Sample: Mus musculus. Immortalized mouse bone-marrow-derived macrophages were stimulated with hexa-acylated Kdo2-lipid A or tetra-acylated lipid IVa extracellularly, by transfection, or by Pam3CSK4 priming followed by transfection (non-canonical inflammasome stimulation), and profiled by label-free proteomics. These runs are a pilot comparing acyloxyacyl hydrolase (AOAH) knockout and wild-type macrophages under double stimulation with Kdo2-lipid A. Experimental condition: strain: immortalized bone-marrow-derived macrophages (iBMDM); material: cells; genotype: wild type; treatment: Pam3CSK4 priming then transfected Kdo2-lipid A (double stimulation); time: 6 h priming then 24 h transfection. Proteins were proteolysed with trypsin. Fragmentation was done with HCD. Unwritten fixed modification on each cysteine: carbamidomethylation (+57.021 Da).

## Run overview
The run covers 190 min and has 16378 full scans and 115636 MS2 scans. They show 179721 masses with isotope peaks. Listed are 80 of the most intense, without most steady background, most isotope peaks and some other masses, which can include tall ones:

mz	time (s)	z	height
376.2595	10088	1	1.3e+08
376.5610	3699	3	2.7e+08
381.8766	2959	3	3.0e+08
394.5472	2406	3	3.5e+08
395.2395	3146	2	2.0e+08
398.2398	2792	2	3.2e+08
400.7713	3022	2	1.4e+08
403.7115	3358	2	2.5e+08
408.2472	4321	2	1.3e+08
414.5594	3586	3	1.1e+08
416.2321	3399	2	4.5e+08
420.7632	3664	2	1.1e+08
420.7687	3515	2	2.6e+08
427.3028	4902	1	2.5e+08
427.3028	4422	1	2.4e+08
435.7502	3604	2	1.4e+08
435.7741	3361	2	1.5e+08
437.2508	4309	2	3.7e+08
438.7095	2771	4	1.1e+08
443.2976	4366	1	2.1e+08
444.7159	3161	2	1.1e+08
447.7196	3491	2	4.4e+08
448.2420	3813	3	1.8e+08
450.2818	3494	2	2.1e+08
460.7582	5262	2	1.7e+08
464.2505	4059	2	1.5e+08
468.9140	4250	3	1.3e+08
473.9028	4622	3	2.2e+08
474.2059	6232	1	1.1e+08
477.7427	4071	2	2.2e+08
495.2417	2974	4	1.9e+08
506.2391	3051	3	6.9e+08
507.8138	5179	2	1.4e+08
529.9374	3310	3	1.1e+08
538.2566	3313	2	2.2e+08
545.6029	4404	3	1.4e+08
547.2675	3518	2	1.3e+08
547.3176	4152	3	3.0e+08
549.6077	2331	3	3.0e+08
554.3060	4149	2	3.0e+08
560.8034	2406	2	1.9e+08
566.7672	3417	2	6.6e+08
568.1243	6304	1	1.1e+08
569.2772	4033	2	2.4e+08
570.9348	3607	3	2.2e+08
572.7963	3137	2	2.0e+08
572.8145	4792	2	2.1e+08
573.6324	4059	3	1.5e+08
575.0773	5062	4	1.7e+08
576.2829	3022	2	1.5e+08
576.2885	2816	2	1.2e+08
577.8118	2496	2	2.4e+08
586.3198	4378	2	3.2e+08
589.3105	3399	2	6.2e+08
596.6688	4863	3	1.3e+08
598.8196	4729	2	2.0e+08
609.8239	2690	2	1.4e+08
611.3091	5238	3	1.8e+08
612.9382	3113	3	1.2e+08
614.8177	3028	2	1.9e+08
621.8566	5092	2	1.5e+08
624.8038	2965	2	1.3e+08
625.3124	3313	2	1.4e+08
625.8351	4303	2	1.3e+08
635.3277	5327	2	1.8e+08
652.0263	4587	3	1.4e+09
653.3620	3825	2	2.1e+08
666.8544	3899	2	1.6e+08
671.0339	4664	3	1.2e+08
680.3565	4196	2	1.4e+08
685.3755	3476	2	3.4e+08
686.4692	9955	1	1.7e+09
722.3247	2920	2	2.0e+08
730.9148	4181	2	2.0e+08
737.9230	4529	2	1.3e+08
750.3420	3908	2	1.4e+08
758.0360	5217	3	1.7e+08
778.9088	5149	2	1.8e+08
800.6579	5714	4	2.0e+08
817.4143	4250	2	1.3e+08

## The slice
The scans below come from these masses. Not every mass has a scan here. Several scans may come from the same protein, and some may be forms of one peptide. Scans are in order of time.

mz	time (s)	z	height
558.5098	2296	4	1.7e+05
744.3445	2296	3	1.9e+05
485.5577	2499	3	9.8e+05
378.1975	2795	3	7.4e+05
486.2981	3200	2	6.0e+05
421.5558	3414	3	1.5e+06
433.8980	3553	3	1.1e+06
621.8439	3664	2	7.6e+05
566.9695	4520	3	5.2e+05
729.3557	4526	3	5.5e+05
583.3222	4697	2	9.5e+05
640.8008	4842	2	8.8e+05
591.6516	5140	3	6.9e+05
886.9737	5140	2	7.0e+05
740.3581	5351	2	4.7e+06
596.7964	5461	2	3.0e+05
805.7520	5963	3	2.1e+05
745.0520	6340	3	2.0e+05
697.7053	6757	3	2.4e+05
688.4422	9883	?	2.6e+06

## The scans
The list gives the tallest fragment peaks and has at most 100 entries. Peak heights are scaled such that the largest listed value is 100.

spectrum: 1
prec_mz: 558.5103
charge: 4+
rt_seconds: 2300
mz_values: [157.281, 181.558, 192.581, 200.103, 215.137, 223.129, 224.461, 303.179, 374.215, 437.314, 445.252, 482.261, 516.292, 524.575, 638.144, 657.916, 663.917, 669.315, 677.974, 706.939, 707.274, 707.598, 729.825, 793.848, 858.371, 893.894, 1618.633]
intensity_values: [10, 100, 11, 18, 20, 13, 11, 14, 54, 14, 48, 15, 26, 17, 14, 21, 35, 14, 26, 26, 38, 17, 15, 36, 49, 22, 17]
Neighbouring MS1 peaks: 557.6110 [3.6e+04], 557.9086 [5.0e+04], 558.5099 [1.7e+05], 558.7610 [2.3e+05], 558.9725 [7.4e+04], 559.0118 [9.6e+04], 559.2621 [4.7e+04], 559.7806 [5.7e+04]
Potential peptides:
1) AQEEEAKRQEEEEEAAAQR, probability 90%
Fragment annotation: 374.215 [y3]; 858.371 [b14++]; 445.252 [y4]; 793.848 [b13++]; 677.974 [y17+++]; 516.292 [y5]; 893.894 [b15++]; 200.103 [b2]; 303.179 [y2]; 223.129 [y4++]

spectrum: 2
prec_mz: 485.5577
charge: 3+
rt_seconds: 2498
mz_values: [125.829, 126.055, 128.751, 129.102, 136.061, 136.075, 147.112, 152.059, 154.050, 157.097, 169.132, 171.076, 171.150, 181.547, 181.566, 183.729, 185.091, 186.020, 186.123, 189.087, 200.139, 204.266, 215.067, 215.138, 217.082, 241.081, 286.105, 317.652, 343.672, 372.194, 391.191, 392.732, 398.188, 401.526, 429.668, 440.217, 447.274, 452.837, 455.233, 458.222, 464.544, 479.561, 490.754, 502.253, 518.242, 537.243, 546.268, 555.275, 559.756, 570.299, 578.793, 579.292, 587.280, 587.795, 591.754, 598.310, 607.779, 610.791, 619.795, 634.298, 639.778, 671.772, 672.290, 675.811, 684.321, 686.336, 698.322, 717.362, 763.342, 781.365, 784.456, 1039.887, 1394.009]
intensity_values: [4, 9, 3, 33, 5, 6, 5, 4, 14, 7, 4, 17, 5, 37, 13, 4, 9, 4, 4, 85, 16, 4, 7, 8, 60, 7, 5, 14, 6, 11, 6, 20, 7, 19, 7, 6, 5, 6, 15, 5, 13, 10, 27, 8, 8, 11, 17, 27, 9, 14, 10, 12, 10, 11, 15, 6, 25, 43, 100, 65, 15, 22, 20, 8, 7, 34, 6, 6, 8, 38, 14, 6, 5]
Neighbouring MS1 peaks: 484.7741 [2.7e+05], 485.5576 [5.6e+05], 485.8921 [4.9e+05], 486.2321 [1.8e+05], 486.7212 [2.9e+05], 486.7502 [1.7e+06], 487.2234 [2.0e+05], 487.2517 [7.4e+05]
Potential peptides:
1) SEEEAKFPTM[Oxidation]NR, probability 99%
Fragment annotation: 619.795 [y10++]; 189.087 [a2]; 634.298 [y5]; 217.082 [b2]; 610.791 [y10-H2O++]; 781.365 [y6]; 490.754 [y8++]; 555.275 [y9++]; 546.268 [y9-H2O++]; 200.139 [int. AK]; 455.233 [y7++]; 317.652 [y5++]; 570.299 [y5-CH4SO]; 537.243 [y4]; 587.795 [y10-CH4SO++]; 684.321 [y11++]; 391.191 [y6++]; 458.222 [int. EEAK]

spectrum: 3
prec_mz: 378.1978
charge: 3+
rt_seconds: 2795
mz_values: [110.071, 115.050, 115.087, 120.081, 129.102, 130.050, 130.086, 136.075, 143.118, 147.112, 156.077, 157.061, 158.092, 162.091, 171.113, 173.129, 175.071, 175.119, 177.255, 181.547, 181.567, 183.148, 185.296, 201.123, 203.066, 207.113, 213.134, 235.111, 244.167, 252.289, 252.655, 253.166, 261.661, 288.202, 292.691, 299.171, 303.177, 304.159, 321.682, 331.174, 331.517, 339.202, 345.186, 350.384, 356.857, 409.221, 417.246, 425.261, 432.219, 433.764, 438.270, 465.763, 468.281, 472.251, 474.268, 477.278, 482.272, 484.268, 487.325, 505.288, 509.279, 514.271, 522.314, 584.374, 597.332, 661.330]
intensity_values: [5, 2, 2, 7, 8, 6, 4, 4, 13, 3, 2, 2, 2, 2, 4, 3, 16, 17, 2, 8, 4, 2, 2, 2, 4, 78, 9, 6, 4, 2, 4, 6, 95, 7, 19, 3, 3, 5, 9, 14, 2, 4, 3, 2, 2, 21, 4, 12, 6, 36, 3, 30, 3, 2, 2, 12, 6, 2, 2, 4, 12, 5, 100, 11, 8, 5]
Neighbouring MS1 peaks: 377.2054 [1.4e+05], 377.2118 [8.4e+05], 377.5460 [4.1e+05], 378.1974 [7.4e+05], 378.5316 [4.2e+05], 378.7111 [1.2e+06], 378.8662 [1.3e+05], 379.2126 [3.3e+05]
Potential peptides:
1) DSLRPM[Oxidation]IER, probability 99%
Fragment annotation: 433.764 [y7-CH4SO++]; 465.763 [y7++]; 409.221 [y6++]; 175.119 [y1]; 175.071 [a2]; 509.279 [y8++]; 477.278 [y8-CH4SO++]; 597.332 [y5-CH4SO]; 304.159 [y2]; 661.330 [y5]; 417.246 [y3]; 203.066 [b2]; 472.251 [b4]; 158.092 [y1-NH3]

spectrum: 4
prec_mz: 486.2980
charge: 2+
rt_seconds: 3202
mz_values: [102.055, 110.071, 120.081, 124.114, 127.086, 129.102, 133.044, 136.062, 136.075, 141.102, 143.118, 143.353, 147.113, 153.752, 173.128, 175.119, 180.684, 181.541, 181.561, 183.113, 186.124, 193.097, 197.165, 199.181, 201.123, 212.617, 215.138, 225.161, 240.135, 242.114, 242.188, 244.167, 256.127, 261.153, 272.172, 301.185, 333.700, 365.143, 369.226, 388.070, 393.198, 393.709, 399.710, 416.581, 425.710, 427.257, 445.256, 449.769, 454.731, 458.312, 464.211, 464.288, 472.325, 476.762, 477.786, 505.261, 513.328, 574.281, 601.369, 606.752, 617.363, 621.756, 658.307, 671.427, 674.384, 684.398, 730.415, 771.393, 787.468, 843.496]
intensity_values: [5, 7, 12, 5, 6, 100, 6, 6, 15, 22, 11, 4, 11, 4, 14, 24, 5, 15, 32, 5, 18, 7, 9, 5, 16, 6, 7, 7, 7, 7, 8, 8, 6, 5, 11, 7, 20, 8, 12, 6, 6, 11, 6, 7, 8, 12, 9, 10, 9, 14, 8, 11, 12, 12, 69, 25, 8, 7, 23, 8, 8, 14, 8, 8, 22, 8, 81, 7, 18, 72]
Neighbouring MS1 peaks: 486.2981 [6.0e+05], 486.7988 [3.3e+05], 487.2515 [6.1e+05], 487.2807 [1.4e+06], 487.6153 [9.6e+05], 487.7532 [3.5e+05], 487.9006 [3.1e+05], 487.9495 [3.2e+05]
Potential peptides:
1) KLEEALLR, probability 99%
Fragment annotation: 730.415 [y6]; 843.496 [y7]; 477.786 [precursor-NH3++]; 175.119 [y1]; 601.369 [y5]; 333.700 [b6-H2O++]; 472.325 [y4]; 427.257 [int. EALL]; 242.188 [b2]; 684.398 [b6]; 225.161 [b2-NH3]; 301.185 [y5++]; 102.055 [immonium E]

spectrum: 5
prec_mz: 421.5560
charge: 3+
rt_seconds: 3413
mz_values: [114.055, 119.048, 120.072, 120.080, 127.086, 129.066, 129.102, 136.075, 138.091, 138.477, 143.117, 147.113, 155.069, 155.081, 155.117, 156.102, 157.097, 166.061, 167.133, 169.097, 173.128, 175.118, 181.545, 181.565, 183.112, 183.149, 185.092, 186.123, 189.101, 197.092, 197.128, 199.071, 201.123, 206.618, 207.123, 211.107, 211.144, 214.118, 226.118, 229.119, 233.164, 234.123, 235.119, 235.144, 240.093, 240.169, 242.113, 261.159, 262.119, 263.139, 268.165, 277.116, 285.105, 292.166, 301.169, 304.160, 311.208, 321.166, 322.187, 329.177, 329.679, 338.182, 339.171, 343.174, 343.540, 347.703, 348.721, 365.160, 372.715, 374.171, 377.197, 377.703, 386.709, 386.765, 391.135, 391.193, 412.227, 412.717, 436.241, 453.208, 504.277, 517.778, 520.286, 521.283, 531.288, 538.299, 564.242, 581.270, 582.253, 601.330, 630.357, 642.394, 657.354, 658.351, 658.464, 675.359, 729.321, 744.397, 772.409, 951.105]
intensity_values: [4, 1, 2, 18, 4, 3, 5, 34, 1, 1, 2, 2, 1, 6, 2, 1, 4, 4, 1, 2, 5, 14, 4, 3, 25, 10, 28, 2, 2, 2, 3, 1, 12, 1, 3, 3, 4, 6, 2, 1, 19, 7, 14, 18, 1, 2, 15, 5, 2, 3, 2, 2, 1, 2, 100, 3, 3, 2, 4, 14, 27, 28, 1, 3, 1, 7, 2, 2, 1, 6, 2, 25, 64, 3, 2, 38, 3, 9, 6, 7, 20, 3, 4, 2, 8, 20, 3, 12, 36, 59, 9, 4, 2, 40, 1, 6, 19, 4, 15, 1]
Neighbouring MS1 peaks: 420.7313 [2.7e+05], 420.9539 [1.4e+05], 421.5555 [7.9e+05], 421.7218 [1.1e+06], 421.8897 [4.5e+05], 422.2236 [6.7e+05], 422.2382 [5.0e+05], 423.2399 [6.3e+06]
Potential peptides:
1) EVYVPHTVYR, probability 99%
Fragment annotation: 386.709 [y6++]; 136.075 [immonium Y]; 338.182 [y2]; 377.703 [y6-H2O++]; 538.299 [y4]; 772.409 [y6]; 175.118 [y1]; 329.177 [y5-H2O++]; 201.123 [a2]; 675.359 [y5]; 374.171 [b3-H2O]; 436.241 [y7++]; 520.286 [y4-H2O]; 517.778 [y8++]; 211.107 [b2-H2O]; 657.354 [y5-H2O]; 229.119 [b2]

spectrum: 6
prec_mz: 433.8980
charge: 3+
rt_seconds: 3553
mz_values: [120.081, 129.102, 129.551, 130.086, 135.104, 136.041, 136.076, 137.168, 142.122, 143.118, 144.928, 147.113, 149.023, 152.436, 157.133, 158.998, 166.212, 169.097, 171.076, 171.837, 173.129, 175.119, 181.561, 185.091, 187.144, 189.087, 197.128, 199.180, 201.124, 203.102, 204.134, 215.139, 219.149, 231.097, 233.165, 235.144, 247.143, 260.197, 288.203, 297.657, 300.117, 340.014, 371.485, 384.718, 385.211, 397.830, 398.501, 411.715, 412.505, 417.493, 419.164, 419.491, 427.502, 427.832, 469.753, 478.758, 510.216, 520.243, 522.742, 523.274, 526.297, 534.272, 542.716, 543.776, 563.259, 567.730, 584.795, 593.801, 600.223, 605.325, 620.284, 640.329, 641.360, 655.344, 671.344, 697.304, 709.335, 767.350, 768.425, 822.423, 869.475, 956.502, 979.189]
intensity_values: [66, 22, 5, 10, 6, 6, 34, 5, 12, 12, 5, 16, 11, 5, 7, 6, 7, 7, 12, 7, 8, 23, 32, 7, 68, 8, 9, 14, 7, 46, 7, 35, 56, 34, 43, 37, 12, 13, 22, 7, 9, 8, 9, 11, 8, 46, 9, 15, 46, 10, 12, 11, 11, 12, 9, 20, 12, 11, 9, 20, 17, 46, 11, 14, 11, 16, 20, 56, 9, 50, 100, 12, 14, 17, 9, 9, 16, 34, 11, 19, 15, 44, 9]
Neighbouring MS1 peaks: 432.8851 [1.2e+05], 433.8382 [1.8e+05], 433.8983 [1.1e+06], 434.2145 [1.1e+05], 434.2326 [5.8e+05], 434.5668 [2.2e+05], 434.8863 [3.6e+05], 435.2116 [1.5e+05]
Potential peptides:
1) ITESTLEHELK, probability 99%
Fragment annotation: 187.144 [a2]; 593.801 [y10++]; 534.272 [y9-H2O++]; 956.502 [y8]; 215.139 [b2]; 129.102 [y1-H2O]; 584.795 [y10-H2O++]; 478.758 [y8++]; 655.344 [y5]; 526.297 [y4]; 147.113 [y1]; 869.475 [y7]; 260.197 [y2]; 384.718 [y6++]; 768.425 [y6]; 130.086 [y1-NH3]; 197.128 [b2-H2O]; 469.753 [y8-H2O++]

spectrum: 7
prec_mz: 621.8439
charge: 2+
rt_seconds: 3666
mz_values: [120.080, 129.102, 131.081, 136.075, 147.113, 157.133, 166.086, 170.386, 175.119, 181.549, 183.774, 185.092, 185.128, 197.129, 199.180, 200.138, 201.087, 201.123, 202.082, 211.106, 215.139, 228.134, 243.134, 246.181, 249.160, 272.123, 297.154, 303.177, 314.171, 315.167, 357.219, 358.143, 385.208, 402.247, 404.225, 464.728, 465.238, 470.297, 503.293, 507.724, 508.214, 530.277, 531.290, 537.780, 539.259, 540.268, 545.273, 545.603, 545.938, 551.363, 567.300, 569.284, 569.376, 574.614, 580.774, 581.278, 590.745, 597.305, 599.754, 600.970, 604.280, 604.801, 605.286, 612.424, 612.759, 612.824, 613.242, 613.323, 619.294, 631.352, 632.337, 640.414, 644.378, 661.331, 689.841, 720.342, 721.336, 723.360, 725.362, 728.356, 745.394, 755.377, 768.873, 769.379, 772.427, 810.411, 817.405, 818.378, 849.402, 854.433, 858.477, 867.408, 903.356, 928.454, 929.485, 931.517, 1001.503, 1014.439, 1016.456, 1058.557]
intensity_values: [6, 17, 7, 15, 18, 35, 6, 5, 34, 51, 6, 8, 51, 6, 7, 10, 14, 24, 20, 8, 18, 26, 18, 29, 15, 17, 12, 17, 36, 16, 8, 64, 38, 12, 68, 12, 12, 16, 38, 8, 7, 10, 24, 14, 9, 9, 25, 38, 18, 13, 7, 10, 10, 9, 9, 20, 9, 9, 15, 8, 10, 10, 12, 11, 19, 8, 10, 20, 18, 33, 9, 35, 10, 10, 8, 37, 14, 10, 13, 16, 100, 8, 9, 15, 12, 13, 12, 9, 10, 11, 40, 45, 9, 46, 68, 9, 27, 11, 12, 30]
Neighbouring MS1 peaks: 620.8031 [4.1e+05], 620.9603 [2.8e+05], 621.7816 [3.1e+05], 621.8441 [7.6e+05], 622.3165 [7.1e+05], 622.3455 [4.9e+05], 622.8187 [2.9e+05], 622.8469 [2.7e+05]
Potential peptides:
1) LAEALNQVTQR, probability 99%
Fragment annotation: 745.394 [y6]; 404.225 [y3]; 185.128 [b2]; 858.477 [y7]; 503.293 [y4]; 385.208 [b4]; 314.171 [b3]; 157.133 [a2]; 175.119 [y1]; 631.352 [y5]; 1058.557 [y9]; 303.177 [y2]; 272.123 [int. AEA]; 723.360 [b7-NH3]

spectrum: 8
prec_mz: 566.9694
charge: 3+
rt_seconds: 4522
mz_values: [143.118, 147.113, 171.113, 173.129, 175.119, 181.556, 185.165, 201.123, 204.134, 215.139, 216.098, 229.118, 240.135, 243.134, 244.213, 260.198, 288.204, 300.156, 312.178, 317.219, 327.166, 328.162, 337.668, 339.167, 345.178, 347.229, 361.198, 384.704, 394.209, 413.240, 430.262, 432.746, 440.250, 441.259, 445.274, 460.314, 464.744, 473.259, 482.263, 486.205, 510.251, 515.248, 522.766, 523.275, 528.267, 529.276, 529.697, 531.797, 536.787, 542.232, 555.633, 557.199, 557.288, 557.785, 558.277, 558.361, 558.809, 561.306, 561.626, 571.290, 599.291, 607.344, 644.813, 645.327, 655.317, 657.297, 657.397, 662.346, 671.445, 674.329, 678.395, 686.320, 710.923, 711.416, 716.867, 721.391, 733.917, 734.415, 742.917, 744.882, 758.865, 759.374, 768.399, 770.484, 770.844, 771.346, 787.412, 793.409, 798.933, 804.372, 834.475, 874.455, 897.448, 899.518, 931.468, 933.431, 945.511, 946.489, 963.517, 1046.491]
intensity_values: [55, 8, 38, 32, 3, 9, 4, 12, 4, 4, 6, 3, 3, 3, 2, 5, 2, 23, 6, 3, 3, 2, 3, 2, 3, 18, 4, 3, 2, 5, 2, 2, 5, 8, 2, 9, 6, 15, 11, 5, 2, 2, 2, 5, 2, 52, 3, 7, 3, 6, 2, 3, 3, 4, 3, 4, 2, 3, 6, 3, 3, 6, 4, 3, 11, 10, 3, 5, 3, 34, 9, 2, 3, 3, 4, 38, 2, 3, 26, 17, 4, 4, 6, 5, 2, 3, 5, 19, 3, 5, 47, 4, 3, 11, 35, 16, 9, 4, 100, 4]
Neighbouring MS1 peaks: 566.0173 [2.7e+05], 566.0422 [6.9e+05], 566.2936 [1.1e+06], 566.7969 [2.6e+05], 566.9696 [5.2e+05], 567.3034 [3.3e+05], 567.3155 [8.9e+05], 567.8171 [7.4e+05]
Potential peptides:
1) IPGTDRFPGINENLR, probability 90%
Fragment annotation: 529.276 [y14+++]; 793.409 [y14++]; 744.882 [y13++]; 787.412 [b7]; 645.327 [y5]; 175.119 [y1]; 288.204 [y2]; 394.209 [b7++]
Probable second peptide in the scan: AVELNM[Oxidation]ISLK, charge 2, m/z 567.32; its peaks: 147.113 [y1]; 171.113 [b2]; 260.198 [y2]; 300.156 [b3]; 347.229 [y3]; 413.240 [b4]; 460.314 [y4]; 721.391 [y6]; 834.475 [y7]; 963.517 [y8]

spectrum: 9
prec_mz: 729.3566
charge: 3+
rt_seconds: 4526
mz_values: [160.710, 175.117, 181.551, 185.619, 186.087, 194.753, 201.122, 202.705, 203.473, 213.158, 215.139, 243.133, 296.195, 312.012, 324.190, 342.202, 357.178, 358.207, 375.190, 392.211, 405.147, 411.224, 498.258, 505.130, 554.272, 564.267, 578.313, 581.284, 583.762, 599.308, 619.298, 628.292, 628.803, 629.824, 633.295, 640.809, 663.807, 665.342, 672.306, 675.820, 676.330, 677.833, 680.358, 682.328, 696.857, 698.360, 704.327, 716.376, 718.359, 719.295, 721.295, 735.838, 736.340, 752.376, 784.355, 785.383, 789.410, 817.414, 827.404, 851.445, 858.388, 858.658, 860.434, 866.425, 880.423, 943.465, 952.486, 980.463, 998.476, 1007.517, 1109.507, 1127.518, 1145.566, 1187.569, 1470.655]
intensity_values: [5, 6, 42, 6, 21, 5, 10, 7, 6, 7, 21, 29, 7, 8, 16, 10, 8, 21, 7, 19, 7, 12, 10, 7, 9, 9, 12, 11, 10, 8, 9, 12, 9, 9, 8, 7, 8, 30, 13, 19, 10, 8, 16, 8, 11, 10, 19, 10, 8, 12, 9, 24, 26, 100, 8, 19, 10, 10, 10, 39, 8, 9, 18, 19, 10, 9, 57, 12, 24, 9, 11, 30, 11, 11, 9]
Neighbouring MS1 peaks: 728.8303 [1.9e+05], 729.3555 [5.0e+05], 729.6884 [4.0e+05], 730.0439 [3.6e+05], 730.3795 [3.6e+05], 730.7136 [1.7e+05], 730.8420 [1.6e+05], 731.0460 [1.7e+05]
Potential peptides:
1) ELVSSTVSGAQEM[Oxidation]VSSSVSSAK, probability 99%
Fragment annotation: 752.376 [y8]; 851.445 [y9]; 1127.518 [y11]; 665.342 [y7]; 243.133 [b2]; 736.340 [y15++ 13C]; 735.838 [y15++]; 998.476 [y10]; 215.139 [a2]; 785.383 [y16++]; 392.211 [y4]; 860.434 [b9]; 324.190 [b3-H2O]; 628.292 [y12++]; 411.224 [b4-H2O]; 980.463 [y10-H2O]; 578.313 [y6]; 1109.507 [y11-H2O]; 201.122 [y2-NH3]; 342.202 [b3]; 698.360 [b7-H2O]; 498.258 [b5-H2O]; 716.376 [b7]; 1470.655 [y15]; 564.267 [y11++]; 599.308 [b6-H2O]; 663.807 [y13++]; 375.190 [y4-NH3]; 213.158 [int. LV]

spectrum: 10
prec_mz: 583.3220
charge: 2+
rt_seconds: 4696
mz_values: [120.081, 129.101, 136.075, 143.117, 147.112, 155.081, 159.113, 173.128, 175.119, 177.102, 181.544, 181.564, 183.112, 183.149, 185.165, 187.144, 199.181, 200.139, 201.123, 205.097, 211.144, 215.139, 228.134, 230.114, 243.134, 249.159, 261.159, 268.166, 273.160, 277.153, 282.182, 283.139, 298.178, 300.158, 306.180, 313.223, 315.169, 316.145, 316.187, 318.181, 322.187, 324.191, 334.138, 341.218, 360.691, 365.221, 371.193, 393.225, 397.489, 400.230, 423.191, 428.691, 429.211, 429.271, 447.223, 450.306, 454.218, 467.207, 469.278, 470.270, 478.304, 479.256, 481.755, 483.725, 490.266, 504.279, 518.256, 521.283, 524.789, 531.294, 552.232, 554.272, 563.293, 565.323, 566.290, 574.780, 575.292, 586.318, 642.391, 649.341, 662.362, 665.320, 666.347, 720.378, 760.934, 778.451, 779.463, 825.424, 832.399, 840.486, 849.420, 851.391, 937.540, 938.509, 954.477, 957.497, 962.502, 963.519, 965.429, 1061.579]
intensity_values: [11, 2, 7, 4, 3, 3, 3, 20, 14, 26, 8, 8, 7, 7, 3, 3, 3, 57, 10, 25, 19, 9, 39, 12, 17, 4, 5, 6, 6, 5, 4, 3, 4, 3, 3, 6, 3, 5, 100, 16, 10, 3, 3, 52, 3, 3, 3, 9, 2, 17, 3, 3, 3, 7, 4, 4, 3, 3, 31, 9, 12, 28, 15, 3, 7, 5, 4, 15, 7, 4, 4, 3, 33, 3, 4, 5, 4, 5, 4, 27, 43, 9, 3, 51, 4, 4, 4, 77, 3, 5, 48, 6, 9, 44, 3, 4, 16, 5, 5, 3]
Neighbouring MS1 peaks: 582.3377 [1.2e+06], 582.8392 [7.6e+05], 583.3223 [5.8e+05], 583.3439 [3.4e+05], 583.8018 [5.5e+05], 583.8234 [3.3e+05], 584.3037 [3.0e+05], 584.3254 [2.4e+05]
Potential peptides:
1) NLLYVYPQR, probability 99%
Fragment annotation: 825.424 [y6]; 200.139 [a2]; 341.218 [b3]; 938.509 [y7]; 662.362 [y5]; 228.134 [b2]; 563.293 [y4]; 400.230 [y3]; 175.119 [y1]; 136.075 [immonium Y]; 313.223 [a3]; 504.279 [b4]; 586.318 [b5-NH3]; 324.191 [b3-NH3]

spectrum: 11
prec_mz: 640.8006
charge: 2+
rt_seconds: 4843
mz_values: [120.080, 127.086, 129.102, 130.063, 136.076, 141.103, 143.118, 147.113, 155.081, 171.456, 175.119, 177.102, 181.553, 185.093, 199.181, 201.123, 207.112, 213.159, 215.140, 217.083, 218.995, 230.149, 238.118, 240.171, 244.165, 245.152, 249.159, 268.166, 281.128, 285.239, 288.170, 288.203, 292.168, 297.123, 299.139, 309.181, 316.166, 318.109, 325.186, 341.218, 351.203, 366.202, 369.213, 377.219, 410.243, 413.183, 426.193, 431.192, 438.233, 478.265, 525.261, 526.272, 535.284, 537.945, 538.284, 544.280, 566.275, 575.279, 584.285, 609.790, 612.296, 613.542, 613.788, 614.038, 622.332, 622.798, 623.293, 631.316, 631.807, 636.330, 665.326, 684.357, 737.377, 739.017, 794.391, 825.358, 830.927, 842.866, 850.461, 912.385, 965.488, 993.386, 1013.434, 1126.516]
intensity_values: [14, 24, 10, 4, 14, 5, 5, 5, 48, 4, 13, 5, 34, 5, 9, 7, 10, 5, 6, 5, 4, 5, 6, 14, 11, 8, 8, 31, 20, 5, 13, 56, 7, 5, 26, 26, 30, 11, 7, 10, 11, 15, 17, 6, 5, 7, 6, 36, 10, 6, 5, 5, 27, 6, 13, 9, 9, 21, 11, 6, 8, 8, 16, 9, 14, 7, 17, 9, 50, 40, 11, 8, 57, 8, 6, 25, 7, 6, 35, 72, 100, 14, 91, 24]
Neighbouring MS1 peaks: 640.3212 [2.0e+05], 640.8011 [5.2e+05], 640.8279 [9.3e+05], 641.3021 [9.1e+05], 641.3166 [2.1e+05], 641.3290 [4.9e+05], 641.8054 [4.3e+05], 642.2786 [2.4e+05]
Potential peptides:
1) GPLTSCDFDLR, probability 99%
Fragment annotation: 1013.434 [y8]; 912.385 [y7]; 288.203 [y2]; 155.081 [b2]; 268.166 [b3]; 825.358 [y6]; 127.086 [a2]; 1126.516 [y9]; 369.213 [b4]; 993.386 [b9]; 120.080 [immonium F]; 240.171 [a3]; 175.119 [y1]; 351.203 [b4-H2O]; 665.326 [y5]; 438.233 [b5-H2O]; 341.218 [a4]; 612.296 [y10++]; 413.183 [y6++]

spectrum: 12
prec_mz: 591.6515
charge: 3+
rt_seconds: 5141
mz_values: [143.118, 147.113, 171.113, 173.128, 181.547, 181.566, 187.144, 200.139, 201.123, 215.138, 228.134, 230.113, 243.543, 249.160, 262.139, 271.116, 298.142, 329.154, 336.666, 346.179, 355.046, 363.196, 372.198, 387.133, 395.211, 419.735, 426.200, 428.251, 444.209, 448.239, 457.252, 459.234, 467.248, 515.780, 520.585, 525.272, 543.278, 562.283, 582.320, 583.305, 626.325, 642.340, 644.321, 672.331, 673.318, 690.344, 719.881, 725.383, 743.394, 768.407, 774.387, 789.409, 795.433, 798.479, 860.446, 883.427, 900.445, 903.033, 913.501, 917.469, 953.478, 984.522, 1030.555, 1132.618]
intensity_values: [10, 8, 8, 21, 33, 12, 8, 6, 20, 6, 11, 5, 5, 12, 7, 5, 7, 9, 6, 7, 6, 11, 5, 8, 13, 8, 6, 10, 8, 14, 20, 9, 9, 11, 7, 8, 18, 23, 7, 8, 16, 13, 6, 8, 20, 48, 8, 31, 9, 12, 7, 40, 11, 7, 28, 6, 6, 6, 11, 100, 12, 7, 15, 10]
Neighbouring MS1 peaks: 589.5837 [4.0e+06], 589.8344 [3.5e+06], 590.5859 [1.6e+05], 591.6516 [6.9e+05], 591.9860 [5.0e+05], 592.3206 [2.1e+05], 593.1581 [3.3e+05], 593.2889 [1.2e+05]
Potential peptides:
1) VTGAVDVTLGAVQNSVDK, probability 99%
Fragment annotation: 917.469 [y9]; 690.344 [y6]; 789.409 [y7]; 725.383 [b8-H2O]; 860.446 [y8]; 562.283 [y5]; 173.128 [a2]; 673.318 [y6-NH3]; 201.123 [b2]; 543.278 [b6]; 1030.555 [y10]; 448.239 [y4]; 395.211 [y7++]; 642.340 [b7]; 515.780 [y10++]; 913.501 [b10]; 228.134 [int. VQ]; 428.251 [b5]; 143.118 [int. AV-CO]; 459.234 [y9++]; 743.394 [b8]; 525.272 [b6-H2O]; 672.331 [y6-H2O]; 171.113 [int. AV]; 187.144 [int. TL-CO]; 147.113 [y1]; 262.139 [y2]; 215.138 [int. TL]; 900.445 [y9-NH3]; 336.666 [y6-H2O++]; 200.139 [int. VQ-CO]; 230.113 [int. TGA]

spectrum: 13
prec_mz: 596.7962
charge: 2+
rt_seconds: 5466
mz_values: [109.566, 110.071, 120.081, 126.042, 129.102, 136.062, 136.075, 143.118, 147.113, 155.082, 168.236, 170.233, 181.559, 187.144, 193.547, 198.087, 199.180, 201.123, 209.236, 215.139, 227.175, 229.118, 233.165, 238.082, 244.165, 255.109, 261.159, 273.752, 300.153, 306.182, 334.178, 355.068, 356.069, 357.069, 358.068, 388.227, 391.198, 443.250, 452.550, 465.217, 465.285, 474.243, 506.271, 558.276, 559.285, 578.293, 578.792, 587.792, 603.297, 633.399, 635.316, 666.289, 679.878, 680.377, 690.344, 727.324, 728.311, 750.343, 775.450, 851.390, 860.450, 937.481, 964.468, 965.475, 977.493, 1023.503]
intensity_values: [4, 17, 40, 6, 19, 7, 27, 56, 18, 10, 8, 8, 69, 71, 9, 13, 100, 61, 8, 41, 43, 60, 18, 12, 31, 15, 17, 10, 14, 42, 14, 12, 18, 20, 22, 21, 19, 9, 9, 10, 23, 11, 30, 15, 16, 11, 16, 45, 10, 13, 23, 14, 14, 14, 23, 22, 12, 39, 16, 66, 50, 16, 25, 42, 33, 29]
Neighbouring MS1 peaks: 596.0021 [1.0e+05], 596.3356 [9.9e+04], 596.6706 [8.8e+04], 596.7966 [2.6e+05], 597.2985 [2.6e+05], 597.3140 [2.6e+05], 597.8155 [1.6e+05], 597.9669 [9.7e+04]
Potential peptides:
1) DLLTDEPFSR, probability 99%
Fragment annotation: 851.390 [y7]; 201.123 [a2]; 229.118 [b2]; 587.792 [precursor-H2O++]; 120.081 [immonium F]; 750.343 [y6]; 506.271 [y4]; 964.468 [y8]; 635.316 [y5]; 558.276 [b5]; 443.250 [b4]

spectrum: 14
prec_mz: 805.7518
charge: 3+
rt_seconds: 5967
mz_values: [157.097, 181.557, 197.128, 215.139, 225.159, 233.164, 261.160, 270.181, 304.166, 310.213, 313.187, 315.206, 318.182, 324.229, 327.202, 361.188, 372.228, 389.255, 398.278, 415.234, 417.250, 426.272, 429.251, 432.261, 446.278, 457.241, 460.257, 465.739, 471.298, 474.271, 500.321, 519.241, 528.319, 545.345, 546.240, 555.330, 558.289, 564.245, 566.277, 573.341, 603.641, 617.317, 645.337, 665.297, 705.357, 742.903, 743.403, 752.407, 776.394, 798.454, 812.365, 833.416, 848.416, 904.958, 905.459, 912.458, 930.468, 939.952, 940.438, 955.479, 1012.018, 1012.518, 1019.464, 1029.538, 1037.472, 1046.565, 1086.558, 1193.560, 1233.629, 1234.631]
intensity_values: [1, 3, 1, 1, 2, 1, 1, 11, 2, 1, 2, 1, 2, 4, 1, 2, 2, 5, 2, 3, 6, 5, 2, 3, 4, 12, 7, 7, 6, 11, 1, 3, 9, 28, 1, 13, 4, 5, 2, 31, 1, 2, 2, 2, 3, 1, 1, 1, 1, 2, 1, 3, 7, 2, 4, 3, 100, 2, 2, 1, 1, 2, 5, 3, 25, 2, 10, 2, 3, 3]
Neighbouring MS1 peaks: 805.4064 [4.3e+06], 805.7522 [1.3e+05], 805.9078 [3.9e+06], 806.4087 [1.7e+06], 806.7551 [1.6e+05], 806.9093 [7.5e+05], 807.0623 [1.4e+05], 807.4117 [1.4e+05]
Potential peptides: not identified

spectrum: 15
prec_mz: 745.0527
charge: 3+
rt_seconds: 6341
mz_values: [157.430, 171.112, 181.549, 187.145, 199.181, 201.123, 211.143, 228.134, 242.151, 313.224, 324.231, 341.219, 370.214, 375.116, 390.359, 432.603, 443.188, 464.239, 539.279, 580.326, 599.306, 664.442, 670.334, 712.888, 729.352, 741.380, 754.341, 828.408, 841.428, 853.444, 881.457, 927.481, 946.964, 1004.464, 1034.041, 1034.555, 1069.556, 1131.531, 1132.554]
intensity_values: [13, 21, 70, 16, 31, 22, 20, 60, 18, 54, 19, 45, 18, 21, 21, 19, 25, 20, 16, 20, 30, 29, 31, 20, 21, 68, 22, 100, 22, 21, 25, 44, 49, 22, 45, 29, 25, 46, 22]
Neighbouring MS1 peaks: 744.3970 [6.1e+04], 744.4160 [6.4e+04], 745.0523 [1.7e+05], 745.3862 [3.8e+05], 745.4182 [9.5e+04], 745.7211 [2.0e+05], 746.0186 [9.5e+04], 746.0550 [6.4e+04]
Potential peptides:
1) VAGLPLISSTYGM[Oxidation]VSAAYTSTK, probability 90%
Fragment annotation: 828.408 [y8]; 741.380 [y7]; 228.134 [b3]; 313.224 [a4]; 946.964 [y18++]; 1131.531 [y11]; 341.219 [b4]; 927.481 [y9]; 670.334 [y6]; 599.306 [y5]; 664.442 [b7]; 201.123 [int. IS]; 171.112 [b2]; 211.143 [int. LP]; 464.239 [y9++]; 324.231 [int. LPL]; 242.151 [int. AGL]

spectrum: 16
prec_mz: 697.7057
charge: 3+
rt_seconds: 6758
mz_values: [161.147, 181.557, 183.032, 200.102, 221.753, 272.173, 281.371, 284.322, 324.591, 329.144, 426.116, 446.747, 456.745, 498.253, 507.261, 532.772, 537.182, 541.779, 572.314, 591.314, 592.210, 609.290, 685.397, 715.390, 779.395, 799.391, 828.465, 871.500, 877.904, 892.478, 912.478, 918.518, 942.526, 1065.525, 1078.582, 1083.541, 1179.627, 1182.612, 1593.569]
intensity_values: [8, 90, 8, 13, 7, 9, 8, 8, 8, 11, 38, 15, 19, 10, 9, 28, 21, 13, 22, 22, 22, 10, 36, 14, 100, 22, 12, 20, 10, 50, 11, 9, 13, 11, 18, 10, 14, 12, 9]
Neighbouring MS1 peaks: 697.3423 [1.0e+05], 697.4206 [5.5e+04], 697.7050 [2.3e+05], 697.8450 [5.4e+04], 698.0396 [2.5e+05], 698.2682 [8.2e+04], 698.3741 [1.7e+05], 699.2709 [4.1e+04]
Potential peptides:
1) AQETLQQLTSVLGLM[Oxidation]ESVK, probability 90%
Fragment annotation: 779.395 [y7]; 892.478 [y8]; 799.391 [b7]; 1078.582 [y10]; 446.747 [y8++]; 1179.627 [y11]; 200.102 [b2]; 329.144 [b3]; 912.478 [b8]; 609.290 [y5]; 1083.541 [b10-NH3]

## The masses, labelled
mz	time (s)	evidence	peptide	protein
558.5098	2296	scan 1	AQEEEAKRQEEEEEAAAQR	Spout1
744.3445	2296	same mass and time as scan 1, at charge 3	AQEEEAKRQEEEEEAAAQR	Spout1
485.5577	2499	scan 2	SEEEAKFPTM[Oxidation]NR	Prkcd
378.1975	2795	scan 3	DSLRPM[Oxidation]IER	Dock8
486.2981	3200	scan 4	KLEEALLR	Dock8
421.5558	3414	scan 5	EVYVPHTVYR	Dock8
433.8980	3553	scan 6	ITESTLEHELK	Dock8
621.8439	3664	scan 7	LAEALNQVTQR	Prkcd
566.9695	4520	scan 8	IPGTDRFPGINENLR	Dock8
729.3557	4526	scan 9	ELVSSTVSGAQEM[Oxidation]VSSSVSSAK	Plin3
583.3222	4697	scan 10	NLLYVYPQR	Dock8
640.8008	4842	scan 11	GPLTSCDFDLR	Dock8
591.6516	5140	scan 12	VTGAVDVTLGAVQNSVDK	Plin3
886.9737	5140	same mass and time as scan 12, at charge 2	VTGAVDVTLGAVQNSVDK	Plin3
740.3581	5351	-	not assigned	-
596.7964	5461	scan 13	DLLTDEPFSR	Ppil2
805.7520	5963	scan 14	not assigned	-
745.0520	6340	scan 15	VAGLPLISSTYGM[Oxidation]VSAAYTSTK	Plin3
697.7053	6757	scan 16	AQETLQQLTSVLGLM[Oxidation]ESVK	Plin3
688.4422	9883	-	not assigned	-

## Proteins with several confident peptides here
- Scans 2 and 7: 2 peptides of Protein kinase C delta type (Prkcd, P28867). These scans cover residues 133-144 and 287-297 of its 674 residues.
- Scans 3, 4, 5, 6, 8, 10 and 11: 7 peptides of Dedicator of cytokinesis protein 8 (Dock8, Q8C147). These scans cover residues 193-203, 552-570, 765-775, 1364-1371, 1384-1398 and 2056-2064 of its 2100 residues.
- Scans 9, 12, 15 and 16: 4 peptides of Perilipin-3 (Plin3, Q9DBG5). These scans cover residues 29-50, 123-144, 151-168 and 269-287 of its 437 residues.